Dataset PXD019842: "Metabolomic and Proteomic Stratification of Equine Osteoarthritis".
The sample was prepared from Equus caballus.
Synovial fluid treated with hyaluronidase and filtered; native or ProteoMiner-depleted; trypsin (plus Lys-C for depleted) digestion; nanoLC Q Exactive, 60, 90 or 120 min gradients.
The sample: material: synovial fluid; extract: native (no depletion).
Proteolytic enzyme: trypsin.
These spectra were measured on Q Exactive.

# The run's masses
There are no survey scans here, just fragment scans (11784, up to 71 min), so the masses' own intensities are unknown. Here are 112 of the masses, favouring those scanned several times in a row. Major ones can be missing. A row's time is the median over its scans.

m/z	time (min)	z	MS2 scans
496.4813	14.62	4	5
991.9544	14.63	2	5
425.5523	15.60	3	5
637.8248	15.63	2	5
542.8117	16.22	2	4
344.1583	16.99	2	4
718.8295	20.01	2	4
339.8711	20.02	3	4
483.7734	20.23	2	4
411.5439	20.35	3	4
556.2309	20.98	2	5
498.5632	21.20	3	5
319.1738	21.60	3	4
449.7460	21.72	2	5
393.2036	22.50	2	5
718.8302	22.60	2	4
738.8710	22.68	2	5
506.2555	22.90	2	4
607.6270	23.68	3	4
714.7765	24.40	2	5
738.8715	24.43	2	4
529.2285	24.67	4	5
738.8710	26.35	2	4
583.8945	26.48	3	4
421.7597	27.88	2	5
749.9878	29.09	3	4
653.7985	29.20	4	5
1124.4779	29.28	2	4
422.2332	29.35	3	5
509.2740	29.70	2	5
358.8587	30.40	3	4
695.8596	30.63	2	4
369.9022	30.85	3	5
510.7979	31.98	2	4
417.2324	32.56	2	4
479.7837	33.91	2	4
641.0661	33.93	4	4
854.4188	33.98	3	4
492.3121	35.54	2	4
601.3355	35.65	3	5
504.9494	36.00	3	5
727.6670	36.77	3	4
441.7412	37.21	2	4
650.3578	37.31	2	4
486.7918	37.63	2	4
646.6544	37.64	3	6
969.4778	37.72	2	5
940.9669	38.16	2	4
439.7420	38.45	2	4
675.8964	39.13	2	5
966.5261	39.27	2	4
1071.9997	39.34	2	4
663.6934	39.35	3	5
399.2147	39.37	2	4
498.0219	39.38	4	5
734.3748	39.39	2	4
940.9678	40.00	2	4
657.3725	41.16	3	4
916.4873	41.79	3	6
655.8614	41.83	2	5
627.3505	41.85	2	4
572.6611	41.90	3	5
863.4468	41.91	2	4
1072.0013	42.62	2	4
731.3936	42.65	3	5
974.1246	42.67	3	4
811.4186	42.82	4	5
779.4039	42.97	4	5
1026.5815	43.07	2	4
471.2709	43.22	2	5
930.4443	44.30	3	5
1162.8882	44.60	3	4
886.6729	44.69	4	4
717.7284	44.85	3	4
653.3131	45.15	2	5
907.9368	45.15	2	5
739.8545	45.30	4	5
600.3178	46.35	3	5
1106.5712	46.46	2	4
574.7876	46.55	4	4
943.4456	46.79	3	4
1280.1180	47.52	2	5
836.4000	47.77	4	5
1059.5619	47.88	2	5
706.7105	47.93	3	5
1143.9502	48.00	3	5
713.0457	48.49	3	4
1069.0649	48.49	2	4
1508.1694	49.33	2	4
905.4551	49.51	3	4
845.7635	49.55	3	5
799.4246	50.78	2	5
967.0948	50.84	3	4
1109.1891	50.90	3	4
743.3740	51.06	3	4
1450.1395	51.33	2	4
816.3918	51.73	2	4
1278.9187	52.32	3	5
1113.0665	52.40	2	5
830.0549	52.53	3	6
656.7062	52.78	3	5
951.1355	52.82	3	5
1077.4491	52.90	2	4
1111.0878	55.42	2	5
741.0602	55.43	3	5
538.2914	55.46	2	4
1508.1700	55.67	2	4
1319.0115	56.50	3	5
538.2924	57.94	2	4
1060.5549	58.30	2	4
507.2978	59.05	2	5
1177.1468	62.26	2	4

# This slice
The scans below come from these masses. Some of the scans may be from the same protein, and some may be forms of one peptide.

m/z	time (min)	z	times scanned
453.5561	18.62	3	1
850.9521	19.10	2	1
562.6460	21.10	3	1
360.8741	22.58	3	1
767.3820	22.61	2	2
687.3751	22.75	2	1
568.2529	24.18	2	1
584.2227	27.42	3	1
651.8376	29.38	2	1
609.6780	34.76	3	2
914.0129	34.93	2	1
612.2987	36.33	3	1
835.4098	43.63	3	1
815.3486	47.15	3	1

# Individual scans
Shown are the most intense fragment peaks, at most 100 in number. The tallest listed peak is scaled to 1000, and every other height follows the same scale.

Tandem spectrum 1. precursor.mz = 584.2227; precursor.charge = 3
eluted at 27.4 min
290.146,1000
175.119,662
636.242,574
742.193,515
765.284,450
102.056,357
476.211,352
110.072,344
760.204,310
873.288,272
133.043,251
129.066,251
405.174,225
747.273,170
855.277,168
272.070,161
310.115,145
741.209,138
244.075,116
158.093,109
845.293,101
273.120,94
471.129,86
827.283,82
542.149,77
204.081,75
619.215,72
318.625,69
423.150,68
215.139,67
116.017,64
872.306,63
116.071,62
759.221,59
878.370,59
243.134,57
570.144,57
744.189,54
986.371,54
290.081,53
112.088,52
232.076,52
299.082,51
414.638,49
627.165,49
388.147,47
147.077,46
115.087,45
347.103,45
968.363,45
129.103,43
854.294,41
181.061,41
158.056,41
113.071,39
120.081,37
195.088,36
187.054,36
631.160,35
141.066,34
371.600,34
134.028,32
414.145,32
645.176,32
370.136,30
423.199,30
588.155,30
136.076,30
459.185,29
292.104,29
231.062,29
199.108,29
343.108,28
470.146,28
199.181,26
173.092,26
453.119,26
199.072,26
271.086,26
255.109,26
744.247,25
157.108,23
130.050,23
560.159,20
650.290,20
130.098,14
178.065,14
Shortlist: no confident match
Part of the spectrum fits: EC(cam)C(cam)HGDLLEC(cam)ADDR [z=3] - y1 175.119, b2 290.081, y2 290.146, y3 405.174, y4 476.211, y5 636.242, b6 759.221, y6 765.284, b7 872.306, y7 878.370

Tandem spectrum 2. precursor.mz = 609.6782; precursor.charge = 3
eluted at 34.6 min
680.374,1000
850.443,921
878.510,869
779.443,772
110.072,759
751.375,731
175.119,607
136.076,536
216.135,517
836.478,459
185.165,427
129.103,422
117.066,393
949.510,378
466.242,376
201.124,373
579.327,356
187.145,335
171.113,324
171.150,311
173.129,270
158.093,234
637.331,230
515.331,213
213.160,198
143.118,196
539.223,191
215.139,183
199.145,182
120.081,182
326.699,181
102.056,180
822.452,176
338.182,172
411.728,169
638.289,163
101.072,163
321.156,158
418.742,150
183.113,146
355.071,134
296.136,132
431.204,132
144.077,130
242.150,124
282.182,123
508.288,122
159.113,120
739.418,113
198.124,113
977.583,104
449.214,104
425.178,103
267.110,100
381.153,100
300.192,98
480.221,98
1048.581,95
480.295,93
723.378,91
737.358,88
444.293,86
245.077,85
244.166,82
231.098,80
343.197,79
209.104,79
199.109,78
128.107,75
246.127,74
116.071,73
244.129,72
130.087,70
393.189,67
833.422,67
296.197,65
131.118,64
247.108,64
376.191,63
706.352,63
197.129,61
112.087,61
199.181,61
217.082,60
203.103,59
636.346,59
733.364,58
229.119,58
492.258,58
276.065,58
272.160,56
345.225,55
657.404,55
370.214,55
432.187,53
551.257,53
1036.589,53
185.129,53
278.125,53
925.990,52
Shortlist: {"VLSAHENVVVVTIQYR": "near certain, 99%"}
Source protein: Carboxylic ester hydrolase (LOC100050685, A0A9L0SFT5)
Fragment matches:
ion	m/z
y5	680.374
b8	850.443
y7	878.510
y6	779.443
Imm-H	110.072
b7	751.375
y1	175.119
Imm-Y	136.076
a2	185.165
b9	949.510
y3	466.242
int. LS	201.124
y4	579.327
int. TI-CO	187.145
int. VV-CO	171.150
int. LS-CO	173.129
y1-NH3	158.093
b6	637.331
b2	213.160
int. TI	215.139
int. VV	199.145
Imm-E	102.056
a8	822.452
y2	338.182
Imm-Q	101.072
y2-NH3	321.156
int. LS-H2O	183.113
int. SAH	296.136
int. IQ	242.150
b3-H2O	282.182
b5	508.288
y8	977.583
y3-NH3	449.214
int. SAHE	425.178
int. HE	267.110
int. HEN	381.153
b3	300.192
int. HENV	480.221
b10	1048.581
a5	480.295
a7	723.378
int. TIQ	343.197
int. AH	209.104
b8-NH3	833.422
b7^2+	376.191
int. TI-H2O	197.129
Imm-R-NH3	112.087
b7-H2O	733.364
int. LSA	272.160
int. SAH-H2O	278.125

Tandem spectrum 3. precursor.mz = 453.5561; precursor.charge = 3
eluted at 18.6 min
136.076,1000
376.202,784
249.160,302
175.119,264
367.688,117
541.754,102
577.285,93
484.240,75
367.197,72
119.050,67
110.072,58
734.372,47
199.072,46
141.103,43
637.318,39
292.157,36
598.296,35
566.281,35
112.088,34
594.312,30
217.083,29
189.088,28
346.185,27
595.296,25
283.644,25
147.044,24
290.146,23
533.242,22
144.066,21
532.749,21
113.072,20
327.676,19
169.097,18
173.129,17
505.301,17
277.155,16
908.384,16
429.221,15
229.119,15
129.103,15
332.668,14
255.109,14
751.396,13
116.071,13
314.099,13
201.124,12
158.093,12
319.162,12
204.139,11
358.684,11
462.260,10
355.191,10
Shortlist: {"YIDTDPAHRDR": "near certain, 99%"}
Source protein: Gelsolin (GSN, Q28372)
Fragment matches:
ion	m/z
Imm-Y	136.076
y6^2+	376.202
a2	249.160
y1	175.119
y6-NH3^2+	367.688
y9^2+	541.754
int. PAHRD	577.285
y8^2+	484.240
y6-H2O^2+	367.197
Imm-H	110.072
y6-NH3	734.372
int. DT-H2O	199.072
int. PA-CO	141.103
y5-NH3	637.318
y4^2+	292.157
y10^2+	598.296
y4-NH3	566.281
Imm-R-NH3	112.088
int. DT	217.083
int. DT-CO	189.088
y4-NH3^2+	283.644
y2	290.146
y9-NH3^2+	533.242
y9-H2O^2+	532.749
y5^2+	327.676
int. PA	169.097
b2	277.155
y3-NH3	429.221
int. ID	229.119
y6	751.396
int. ID-CO	201.124
y1-NH3	158.093
y5-NH3^2+	319.162
int. PAHR	462.260

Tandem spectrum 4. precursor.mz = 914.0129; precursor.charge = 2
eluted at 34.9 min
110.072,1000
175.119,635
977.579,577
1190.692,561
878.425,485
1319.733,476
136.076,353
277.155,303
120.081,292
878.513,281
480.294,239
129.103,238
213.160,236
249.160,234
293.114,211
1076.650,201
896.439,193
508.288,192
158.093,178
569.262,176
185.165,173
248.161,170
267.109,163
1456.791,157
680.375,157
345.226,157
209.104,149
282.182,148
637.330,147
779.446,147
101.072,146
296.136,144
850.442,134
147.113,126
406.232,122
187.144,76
Same neutral mass as scan 2, at another charge and at about the same time. Shared peaks include that scan's b5, b6, b8, y1, y5, y6, y7 and y8.
Shortlist: {"VLSAHENVVVVTIQYR": "near certain, 99%"}
Source protein: Carboxylic ester hydrolase (LOC100050685, A0A9L0SFT5)
Fragment matches:
ion	m/z
Imm-H	110.072
y1	175.119
y8	977.579
y10	1190.692
y11	1319.733
Imm-Y	136.076
y7	878.513
a5	480.294
b2	213.160
y9	1076.650
b5	508.288
y1-NH3	158.093
a2	185.165
int. HE	267.109
y12	1456.791
y5	680.375
int. AH	209.104
b3-H2O	282.182
b6	637.330
y6	779.446
Imm-Q	101.072
int. SAH	296.136
b8	850.442

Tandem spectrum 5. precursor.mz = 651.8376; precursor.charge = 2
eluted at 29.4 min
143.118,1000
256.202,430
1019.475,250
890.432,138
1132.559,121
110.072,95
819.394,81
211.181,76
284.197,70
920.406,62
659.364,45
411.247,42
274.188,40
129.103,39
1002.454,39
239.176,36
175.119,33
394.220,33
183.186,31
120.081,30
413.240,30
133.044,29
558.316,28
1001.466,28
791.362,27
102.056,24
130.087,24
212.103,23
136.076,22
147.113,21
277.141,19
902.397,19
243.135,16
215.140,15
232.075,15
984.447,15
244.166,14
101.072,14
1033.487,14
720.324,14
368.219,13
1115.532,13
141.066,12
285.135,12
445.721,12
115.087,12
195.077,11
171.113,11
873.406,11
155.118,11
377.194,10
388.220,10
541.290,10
Shortlist: {"(cam)-LLEAC(cam)TFHRV": "very likely, 85%", "another sequence or form": "long shot, 15%"}
Source protein: Serotransferrin (TF, P27425)
Fragment matches:
ion	m/z
a1	143.118
a2	256.202
y8	1019.475
y7	890.432
y9	1132.559
Imm-H	110.072
y6	819.394
b2	284.197
y5	659.364
y3	411.247
y2	274.188
y8-NH3	1002.454
y3-NH3	394.220
Imm-F	120.081
b3	413.240
Imm-C(cam)	133.044
y4	558.316
y8-H2O	1001.466
Imm-E	102.056
int. LE	243.135
int. LE-CO	215.140
int. AC(cam)	232.075
y9-NH3	1115.532
int. FH	285.135
y7^2+	445.721
b1	171.113
y7-NH3	873.406
y4-NH3	541.290

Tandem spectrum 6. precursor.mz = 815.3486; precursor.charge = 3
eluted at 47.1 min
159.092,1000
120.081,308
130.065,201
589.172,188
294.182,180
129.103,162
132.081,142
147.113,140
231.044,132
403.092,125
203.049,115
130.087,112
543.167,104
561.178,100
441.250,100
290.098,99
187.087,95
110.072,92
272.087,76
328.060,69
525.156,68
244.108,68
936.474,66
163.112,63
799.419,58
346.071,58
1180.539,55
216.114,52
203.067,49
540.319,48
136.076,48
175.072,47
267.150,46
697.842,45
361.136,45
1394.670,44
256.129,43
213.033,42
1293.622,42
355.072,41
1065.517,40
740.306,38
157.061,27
Shortlist: {"C(pyrocam)SDGWSSDATTLDEHGAMVFFK": "likely, 75%", "another sequence or form": "long shot, 25%"}
Source protein: Hemopexin (HPX, F6X1I8), if the peptide is right
Fragment matches:
ion	m/z
Imm-W	159.092
Imm-F	120.081
b5	589.172
y2	294.182
y1-H2O	129.103
y1	147.113
b2	231.044
b4	403.092
a2	203.049
y1-NH3	130.087
a5	561.178
y3	441.250
int. SSD	290.098
Imm-H	110.072
int. SSD-H2O	272.087
b3-H2O	328.060
int. GW	244.108
y8	936.474
y7	799.419
b3	346.071
y10	1180.539
int. GW-CO	216.114
int. SD	203.067
y4	540.319
int. SS	175.072
y12^2+	697.842
int. SSDA	361.136
y12	1394.670
b2-H2O	213.033
y11	1293.622
y9	1065.517
int. SS-H2O	157.061

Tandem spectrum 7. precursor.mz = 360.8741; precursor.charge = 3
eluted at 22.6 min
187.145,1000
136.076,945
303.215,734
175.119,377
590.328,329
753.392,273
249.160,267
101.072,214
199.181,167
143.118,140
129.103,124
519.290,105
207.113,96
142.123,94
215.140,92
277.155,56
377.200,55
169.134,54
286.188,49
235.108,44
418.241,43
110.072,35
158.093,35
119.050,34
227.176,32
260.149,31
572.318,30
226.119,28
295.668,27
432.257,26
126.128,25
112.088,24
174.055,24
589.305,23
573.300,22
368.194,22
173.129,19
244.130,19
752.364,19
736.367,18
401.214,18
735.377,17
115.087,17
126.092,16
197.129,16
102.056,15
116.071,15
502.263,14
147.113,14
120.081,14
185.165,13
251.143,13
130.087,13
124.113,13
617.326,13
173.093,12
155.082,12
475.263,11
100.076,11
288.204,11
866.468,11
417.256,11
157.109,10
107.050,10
Shortlist: {"TLIYATN(deam)KR": "near certain, 99%"}
Source protein: a variant or close relative of Immmunoglobulin lambda light chain variable region (IGL, A0A0A1E981)
Fragment matches:
ion	m/z
a2	187.145
Imm-Y	136.076
y2	303.215
y1	175.119
y5	590.328
y6	753.392
int. IY-CO	249.160
int. LI-CO	199.181
y4	519.290
int. YA-CO	207.113
b2	215.140
int. IY	277.155
y6^2+	377.200
y2-NH3	286.188
int. YA	235.108
y3	418.241
y1-NH3	158.093
int. LI	227.176
y4^2+	260.149
y5-H2O	572.318
y5^2+	295.668
Imm-R-NH3	112.088
y5-NH3	573.300
y6-H2O^2+	368.194
int. N(deam)K	244.130
y6-NH3	736.367
y3-NH3	401.214
y6-H2O	735.377
b2-H2O	197.129
y4-NH3	502.263
y4-H2O^2+	251.143
int. AT	173.093
int. AT-H2O	155.082
y7	866.468
y1-H2O	157.109

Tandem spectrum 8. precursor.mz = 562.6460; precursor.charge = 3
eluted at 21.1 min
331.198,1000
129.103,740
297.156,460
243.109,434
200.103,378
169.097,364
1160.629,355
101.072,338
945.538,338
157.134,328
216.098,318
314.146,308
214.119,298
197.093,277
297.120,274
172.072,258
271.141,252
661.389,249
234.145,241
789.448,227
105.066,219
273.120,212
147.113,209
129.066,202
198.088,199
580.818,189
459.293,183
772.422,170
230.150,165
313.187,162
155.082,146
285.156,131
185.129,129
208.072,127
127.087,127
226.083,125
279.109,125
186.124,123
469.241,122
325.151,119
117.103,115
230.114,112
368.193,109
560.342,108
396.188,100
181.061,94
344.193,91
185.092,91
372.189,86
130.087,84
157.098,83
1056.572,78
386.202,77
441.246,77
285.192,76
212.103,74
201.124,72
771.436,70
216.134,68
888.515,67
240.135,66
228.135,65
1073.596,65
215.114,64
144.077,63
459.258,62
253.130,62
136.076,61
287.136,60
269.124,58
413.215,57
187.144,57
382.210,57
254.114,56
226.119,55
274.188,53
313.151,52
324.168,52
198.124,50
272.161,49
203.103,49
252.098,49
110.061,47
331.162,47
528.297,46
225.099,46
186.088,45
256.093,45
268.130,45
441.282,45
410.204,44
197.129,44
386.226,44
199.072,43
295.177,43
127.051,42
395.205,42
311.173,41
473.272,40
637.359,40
Shortlist: {"VNGAAISQGVQTTKPSK": "near certain, 99%"}
Source protein: a variant or close relative of Immmunoglobulin lambda light chain variable region (IGL, A0A0A1E981)
Fragment matches:
ion	m/z
y3	331.198
y1-H2O	129.103
int. NGA	243.109
int. GAA	200.103
y11	1160.629
Imm-Q	101.072
y9	945.538
int. AI-CO	157.134
int. SQ	216.098
int. NGAA	314.146
b2	214.119
b2-NH3	197.093
int. NG	172.072
b3	271.141
y6	661.389
y2	234.145
y7	789.448
int. SQG	273.120
y1	147.113
int. GA	129.066
int. SQ-H2O	198.088
y11^2+	580.818
y4	459.293
y7-NH3	772.422
y4^2+	230.150
y3-H2O	313.187
int. QGV	285.156
int. AI	185.129
a2	186.124
b4-NH3	325.151
int. QT	230.114
y5	560.342
b5-NH3	396.188
int. PS	185.092
int. SQGV	372.189
y1-NH3	130.087
y3-H2O^2+	157.098
y10-NH3	1056.572
int. ISQG	386.202
int. QT-H2O	212.103
int. IS	201.124
y7-H2O	771.436
y2-H2O	216.134
y8	888.515
int. VQ	228.135
y10	1073.596
int. NG-CO	144.077
int. QTTK	459.258
b3-H2O	253.130
b5	413.215
b3-NH3	254.114
int. QTT-H2O	313.151
b4-H2O	324.168
y5-NH3^2+	272.161
int. TT	203.103
int. QTT	331.162
y10-H2O^2+	528.297
int. QG	186.088
y4-H2O	441.282
y7-H2O^2+	386.226
b5-H2O	395.205
y9^2+	473.272
y12^2+	637.359

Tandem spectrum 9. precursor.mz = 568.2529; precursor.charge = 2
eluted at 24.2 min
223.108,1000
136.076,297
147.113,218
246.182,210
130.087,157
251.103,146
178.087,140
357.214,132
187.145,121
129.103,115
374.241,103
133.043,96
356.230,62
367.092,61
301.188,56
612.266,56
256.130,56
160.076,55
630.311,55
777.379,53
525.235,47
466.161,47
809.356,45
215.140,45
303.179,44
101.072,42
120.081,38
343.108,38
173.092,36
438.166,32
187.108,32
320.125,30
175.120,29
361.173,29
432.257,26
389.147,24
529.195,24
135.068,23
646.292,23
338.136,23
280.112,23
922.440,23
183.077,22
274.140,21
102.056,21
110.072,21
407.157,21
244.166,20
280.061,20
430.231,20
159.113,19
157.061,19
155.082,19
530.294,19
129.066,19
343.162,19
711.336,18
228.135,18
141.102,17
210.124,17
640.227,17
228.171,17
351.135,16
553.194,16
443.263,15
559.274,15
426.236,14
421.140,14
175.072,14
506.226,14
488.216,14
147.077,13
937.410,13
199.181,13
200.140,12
Shortlist: {"SYSSVSC(triox)QVK": "very likely, 90%"}
Source protein: Immmunoglobulin lambda light chain variable region (IGL, A0A0A1E6K4)
Fragment matches:
ion	m/z
a2	223.108
Imm-Y	136.076
y1	147.113
y2	246.182
y1-NH3	130.087
b2	251.103
y3-NH3	357.214
y1-H2O	129.103
y3	374.241
y3-H2O	356.230
int. SC(triox)Q	367.092
y5	612.266
int. SSV-H2O	256.130
y4	525.235
int. VSC(triox)Q	466.161
Imm-Q	101.072
int. SV	187.108
b3-H2O	320.125
int. SSVS	361.173
b3	338.136
int. SSV	274.140
b4-H2O	407.157
int. C(triox)Q	280.061
int. SV-CO	159.113
int. SS-H2O	157.061
y6	711.336
int. QV	228.135
y2-H2O	228.171
int. SS	175.072
b5-H2O	506.226
int. SS-CO	147.077
int. QV-CO	200.140

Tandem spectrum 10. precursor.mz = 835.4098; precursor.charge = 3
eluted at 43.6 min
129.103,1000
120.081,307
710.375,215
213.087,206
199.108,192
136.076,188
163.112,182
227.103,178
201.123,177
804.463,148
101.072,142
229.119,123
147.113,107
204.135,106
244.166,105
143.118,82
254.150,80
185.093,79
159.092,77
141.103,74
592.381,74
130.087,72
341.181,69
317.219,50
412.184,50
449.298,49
Shortlist: not identified

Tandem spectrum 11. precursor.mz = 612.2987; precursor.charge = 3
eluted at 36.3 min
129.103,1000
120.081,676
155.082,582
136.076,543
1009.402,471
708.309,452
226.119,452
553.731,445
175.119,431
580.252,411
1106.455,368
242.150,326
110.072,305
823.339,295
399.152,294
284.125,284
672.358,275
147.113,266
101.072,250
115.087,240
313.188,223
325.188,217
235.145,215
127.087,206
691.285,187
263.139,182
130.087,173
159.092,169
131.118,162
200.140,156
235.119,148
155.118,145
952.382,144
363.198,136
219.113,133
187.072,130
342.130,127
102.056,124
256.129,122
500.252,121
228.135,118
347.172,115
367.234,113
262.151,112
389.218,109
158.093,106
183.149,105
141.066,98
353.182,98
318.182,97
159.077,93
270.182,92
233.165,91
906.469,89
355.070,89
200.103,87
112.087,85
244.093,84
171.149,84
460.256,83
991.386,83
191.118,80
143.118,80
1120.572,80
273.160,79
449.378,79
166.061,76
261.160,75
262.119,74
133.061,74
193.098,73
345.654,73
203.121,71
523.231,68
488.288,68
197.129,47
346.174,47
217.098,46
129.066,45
Shortlist: {"LQAFLGVPGEDQGC(cam)TSR": "near certain, 99%"}
Source protein: Angiotensinogen (AGT, F6W4R2)
Fragment matches:
ion	m/z
Imm-F	120.081
y9	1009.402
y6	708.309
y10^2+	553.731
y1	175.119
y5	580.252
y10	1106.455
b2	242.150
y7	823.339
int. PGED	399.152
int. PGE	284.125
Imm-Q	101.072
b3	313.188
y6-NH3	691.285
y8	952.382
y3	363.198
Imm-E	102.056
int. QAF	347.172
int. LGVP	367.234
y2	262.151
int. AFLG	389.218
y1-NH3	158.093
int. FLG	318.182
int. LGV	270.182
Imm-R-NH3	112.087
b4	460.256
y9-H2O	991.386
y4^2+	262.119
y6-H2O^2+	345.654
y4	523.231
y3-NH3	346.174

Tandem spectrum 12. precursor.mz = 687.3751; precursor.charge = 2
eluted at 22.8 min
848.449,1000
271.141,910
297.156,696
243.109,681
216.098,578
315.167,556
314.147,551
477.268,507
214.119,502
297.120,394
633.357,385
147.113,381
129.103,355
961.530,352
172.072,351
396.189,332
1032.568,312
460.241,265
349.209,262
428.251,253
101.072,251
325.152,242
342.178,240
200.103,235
Against scan 8, the neutral mass is about 312.18 Da lighter. Shared peaks include scan 8's b2, b3 and y1. Moved by the same mass: that scan's y6 to 349.209 (y3 here), y7 to 477.268 (y4 here), y9 to 633.357 (y6 here), y11 to 848.449 (y8 here).
Shortlist: {"VNGAAISQGVQTTK": "near certain, 99%"}
Source protein: a variant or close relative of Immmunoglobulin lambda light chain variable region (IGL, A0A0A1E981)
Fragment matches:
ion	m/z
y8	848.449
b3	271.141
int. NGA	243.109
int. SQ	216.098
int. NGAA	314.147
y4	477.268
b2	214.119
y6	633.357
y1	147.113
y1-H2O	129.103
y9	961.530
int. NG	172.072
b5-NH3	396.189
y10	1032.568
y4-NH3	460.241
y3	349.209
Imm-Q	101.072
b4-NH3	325.152
b4	342.178
int. GAA	200.103

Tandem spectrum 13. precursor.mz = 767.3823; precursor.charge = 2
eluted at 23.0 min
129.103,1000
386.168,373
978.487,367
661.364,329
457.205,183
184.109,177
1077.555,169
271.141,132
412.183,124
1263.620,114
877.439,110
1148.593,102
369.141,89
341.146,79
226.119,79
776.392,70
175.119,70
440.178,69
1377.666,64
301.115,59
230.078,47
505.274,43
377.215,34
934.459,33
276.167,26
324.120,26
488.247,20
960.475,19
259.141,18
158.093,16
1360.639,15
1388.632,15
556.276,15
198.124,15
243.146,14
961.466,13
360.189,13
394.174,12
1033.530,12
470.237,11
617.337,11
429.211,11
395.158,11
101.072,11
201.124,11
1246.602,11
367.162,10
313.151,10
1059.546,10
Shortlist: {"(cam)-VNDAVTTDGVQTTR": "likely, 80%", "another sequence or form": "long shot, 20%"}
Source protein: Immmunoglobulin lambda light chain variable region (IGL, A0A0A1E6K4), if the peptide is right
Fragment matches:
ion	m/z
a1	129.103
b3	386.168
y9	978.487
y6	661.364
b4	457.205
y10	1077.555
b2	271.141
y12	1263.620
y8	877.439
y11	1148.593
b3-NH3	369.141
y7	776.392
y1	175.119
b4-NH3	440.178
y13	1377.666
int. NDA	301.115
int. ND	230.078
y4	505.274
y3	377.215
y2	276.167
y4-NH3	488.247
y9-H2O	960.475
y2-NH3	259.141
y1-NH3	158.093
y13-NH3	1360.639
b5	556.276
a2	243.146
y9-NH3	961.466
y3-NH3	360.189
a4	429.211
Imm-Q	101.072
int. VT	201.124
y12-NH3	1246.602
y10-H2O	1059.546

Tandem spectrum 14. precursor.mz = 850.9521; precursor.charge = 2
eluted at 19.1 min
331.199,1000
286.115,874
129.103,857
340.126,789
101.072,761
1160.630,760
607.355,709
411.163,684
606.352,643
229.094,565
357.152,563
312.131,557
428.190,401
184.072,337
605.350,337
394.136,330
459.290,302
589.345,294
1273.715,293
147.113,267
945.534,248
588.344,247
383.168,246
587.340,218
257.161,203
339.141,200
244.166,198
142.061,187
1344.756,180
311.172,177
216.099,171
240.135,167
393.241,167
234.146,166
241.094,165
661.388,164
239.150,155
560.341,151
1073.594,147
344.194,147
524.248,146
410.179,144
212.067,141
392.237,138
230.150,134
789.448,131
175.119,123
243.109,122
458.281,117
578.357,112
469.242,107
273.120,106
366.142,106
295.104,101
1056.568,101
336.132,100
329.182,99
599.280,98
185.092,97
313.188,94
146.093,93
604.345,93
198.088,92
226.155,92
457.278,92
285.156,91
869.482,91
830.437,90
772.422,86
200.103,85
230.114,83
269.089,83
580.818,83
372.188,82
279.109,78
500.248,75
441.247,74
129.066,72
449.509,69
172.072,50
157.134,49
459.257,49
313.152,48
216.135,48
Shortlist: {"(cam)-GNGAAISQGVQTTKPSK": "toss-up, 50%", "another sequence or form": "toss-up, 50%"}
Source protein: a variant or close relative of Immmunoglobulin lambda light chain variable region (IGL, A0A0A1E981), if the peptide is right
Fragment matches:
ion	m/z
y3	331.199
b3	286.115
y1-H2O	129.103
b4-NH3	340.126
Imm-Q	101.072
y11	1160.630
b5-NH3	411.163
b2	229.094
b4	357.152
b5	428.190
y4	459.290
y12	1273.715
y1	147.113
y9	945.534
b4-H2O	339.141
y13	1344.756
int. ISQ-H2O	311.172
int. SQ	216.099
y2	234.146
y6	661.388
y5	560.341
y10	1073.594
b6-NH3	524.248
b5-H2O	410.179
b2-NH3	212.067
int. TK	230.150
y7	789.448
int. NGA	243.109
int. SQG	273.120
y10-NH3	1056.568
int. ISQ	329.182
int. PS	185.092
y3-H2O	313.188
int. SQ-H2O	198.088
int. KP	226.155
int. QGV	285.156
y7-NH3	772.422
int. GAA	200.103
int. QT	230.114
b3-NH3	269.089
y11^2+	580.818
int. SQGV	372.188
int. GA	129.066
int. NG	172.072
int. QTTK	459.257
y2-H2O	216.135

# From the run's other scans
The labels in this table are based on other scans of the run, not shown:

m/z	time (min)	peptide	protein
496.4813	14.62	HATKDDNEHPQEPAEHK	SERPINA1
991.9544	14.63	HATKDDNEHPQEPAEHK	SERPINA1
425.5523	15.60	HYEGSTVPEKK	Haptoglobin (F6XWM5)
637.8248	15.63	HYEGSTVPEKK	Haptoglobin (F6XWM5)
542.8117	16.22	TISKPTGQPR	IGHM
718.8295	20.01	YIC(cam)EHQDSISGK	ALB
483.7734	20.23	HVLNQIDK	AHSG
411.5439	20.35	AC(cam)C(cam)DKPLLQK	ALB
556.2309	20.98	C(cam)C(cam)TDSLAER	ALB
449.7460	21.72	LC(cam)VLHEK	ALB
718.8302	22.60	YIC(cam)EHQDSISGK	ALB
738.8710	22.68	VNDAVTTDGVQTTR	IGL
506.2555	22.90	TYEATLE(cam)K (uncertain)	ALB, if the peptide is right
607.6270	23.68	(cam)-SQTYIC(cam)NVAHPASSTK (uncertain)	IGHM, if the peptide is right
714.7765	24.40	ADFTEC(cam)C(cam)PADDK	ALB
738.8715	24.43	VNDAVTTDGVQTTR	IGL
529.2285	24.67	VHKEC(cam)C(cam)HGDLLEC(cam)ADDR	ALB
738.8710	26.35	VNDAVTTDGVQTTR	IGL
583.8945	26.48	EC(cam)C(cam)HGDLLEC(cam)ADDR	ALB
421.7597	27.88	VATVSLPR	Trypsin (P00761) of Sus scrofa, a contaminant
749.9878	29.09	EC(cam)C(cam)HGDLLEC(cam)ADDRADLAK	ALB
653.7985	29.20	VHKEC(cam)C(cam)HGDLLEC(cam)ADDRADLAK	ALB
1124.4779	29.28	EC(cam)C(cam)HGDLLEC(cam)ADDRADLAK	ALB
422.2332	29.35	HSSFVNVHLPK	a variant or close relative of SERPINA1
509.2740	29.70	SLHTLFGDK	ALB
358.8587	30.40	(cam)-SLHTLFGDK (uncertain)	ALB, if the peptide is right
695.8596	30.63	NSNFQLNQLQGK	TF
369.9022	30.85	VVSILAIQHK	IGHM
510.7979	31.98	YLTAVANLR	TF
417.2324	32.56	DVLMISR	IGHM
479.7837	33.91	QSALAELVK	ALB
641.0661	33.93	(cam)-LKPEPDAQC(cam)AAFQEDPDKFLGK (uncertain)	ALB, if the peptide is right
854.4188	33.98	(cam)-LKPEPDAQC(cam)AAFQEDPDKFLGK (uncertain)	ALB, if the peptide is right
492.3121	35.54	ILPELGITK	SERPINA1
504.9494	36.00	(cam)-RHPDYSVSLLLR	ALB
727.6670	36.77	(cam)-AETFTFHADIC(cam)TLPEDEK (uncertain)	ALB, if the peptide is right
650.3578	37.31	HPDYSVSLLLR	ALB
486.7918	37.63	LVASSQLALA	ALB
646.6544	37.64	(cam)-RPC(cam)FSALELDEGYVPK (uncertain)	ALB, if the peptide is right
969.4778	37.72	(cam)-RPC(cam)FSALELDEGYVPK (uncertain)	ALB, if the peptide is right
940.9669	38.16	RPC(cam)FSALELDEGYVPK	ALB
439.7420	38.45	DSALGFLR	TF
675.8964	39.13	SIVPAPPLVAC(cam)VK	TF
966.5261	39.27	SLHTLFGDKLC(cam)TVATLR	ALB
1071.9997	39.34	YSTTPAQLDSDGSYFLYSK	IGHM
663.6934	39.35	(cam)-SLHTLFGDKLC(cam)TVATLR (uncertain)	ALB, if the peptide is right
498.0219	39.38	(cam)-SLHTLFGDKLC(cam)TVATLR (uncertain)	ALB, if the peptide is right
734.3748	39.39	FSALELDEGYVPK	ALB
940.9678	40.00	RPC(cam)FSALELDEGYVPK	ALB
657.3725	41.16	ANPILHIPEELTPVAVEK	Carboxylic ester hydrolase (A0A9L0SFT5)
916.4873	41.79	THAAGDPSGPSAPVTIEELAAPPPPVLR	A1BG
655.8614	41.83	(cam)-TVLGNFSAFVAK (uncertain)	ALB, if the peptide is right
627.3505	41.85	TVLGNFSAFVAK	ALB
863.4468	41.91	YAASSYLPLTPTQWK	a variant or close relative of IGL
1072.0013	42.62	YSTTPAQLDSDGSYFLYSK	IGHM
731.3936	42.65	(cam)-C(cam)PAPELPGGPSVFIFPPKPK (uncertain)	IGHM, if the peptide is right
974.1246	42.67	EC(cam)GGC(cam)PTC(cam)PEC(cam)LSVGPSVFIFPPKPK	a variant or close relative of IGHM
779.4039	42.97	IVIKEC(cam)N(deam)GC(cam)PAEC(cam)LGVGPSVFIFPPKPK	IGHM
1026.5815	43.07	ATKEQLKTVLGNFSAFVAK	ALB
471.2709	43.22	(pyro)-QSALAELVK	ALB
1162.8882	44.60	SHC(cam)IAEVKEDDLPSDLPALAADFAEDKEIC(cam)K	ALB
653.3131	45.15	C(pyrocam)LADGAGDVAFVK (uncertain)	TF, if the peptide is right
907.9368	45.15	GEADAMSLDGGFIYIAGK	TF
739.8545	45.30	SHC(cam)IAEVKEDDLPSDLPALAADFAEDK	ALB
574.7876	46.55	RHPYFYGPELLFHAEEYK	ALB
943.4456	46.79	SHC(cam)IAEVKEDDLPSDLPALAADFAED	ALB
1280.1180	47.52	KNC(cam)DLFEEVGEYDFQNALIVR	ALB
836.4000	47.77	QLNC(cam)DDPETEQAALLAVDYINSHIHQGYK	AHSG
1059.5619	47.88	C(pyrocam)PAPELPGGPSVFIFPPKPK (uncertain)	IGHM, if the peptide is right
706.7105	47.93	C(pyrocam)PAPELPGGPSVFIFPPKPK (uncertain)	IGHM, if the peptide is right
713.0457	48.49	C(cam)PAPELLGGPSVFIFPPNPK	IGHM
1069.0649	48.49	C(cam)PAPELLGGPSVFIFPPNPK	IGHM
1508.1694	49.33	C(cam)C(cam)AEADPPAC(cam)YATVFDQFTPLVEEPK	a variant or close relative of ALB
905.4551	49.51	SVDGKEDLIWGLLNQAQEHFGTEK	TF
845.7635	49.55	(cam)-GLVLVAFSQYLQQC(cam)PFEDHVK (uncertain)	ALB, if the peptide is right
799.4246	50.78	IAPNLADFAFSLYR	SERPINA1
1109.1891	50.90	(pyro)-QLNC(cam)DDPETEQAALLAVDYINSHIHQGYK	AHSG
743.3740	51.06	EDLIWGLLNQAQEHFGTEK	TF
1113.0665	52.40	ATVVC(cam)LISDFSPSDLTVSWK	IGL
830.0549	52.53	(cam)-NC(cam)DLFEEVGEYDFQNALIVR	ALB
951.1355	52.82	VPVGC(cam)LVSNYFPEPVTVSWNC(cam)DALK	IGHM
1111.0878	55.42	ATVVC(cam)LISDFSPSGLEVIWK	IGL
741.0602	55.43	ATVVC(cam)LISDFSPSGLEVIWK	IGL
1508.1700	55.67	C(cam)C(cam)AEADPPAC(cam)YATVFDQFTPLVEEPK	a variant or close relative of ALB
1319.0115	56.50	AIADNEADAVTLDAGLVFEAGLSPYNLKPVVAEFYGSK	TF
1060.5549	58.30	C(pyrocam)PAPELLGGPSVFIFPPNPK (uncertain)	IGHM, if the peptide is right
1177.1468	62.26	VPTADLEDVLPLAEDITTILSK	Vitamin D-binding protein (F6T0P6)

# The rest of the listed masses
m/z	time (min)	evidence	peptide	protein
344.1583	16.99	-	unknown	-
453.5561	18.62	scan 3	YIDTDPAHRDR	GSN
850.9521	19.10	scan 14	(cam)-GNGAAISQGVQTTKPSK (only a guess)	a variant or close relative of IGL, if the peptide is right
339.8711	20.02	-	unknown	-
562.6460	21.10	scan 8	VNGAAISQGVQTTKPSK	a variant or close relative of IGL
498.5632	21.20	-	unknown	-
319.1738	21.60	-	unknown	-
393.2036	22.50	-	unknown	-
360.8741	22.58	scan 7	TLIYATN(deam)KR	a variant or close relative of IGL
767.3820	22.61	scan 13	(cam)-VNDAVTTDGVQTTR (uncertain)	IGL, if the peptide is right
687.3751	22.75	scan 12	VNGAAISQGVQTTK	a variant or close relative of IGL
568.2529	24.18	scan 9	SYSSVSC(triox)QVK	IGL
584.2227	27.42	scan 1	unknown	-
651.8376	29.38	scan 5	(cam)-LLEAC(cam)TFHRV	TF
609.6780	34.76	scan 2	VLSAHENVVVVTIQYR	Carboxylic ester hydrolase (A0A9L0SFT5)
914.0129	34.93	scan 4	VLSAHENVVVVTIQYR	Carboxylic ester hydrolase (A0A9L0SFT5)
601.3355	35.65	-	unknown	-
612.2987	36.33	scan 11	LQAFLGVPGEDQGC(cam)TSR	AGT
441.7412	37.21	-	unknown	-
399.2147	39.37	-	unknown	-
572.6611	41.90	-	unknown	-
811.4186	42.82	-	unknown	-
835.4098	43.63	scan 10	unknown	-
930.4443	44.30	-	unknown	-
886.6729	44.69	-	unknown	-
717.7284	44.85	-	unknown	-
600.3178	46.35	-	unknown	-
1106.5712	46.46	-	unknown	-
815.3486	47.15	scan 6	C(pyrocam)SDGWSSDATTLDEHGAMVFFK (uncertain)	HPX, if the peptide is right
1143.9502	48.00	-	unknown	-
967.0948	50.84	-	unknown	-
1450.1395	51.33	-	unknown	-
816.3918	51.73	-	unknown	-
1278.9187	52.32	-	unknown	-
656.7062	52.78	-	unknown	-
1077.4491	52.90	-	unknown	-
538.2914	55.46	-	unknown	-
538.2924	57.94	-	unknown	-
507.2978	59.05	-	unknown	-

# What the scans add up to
- Scans 7, 8 and 12: 3 peptides of Immmunoglobulin lambda light chain variable region (IGL, A0A0A1E981) or of its close relatives. Scan 14 may belong here too.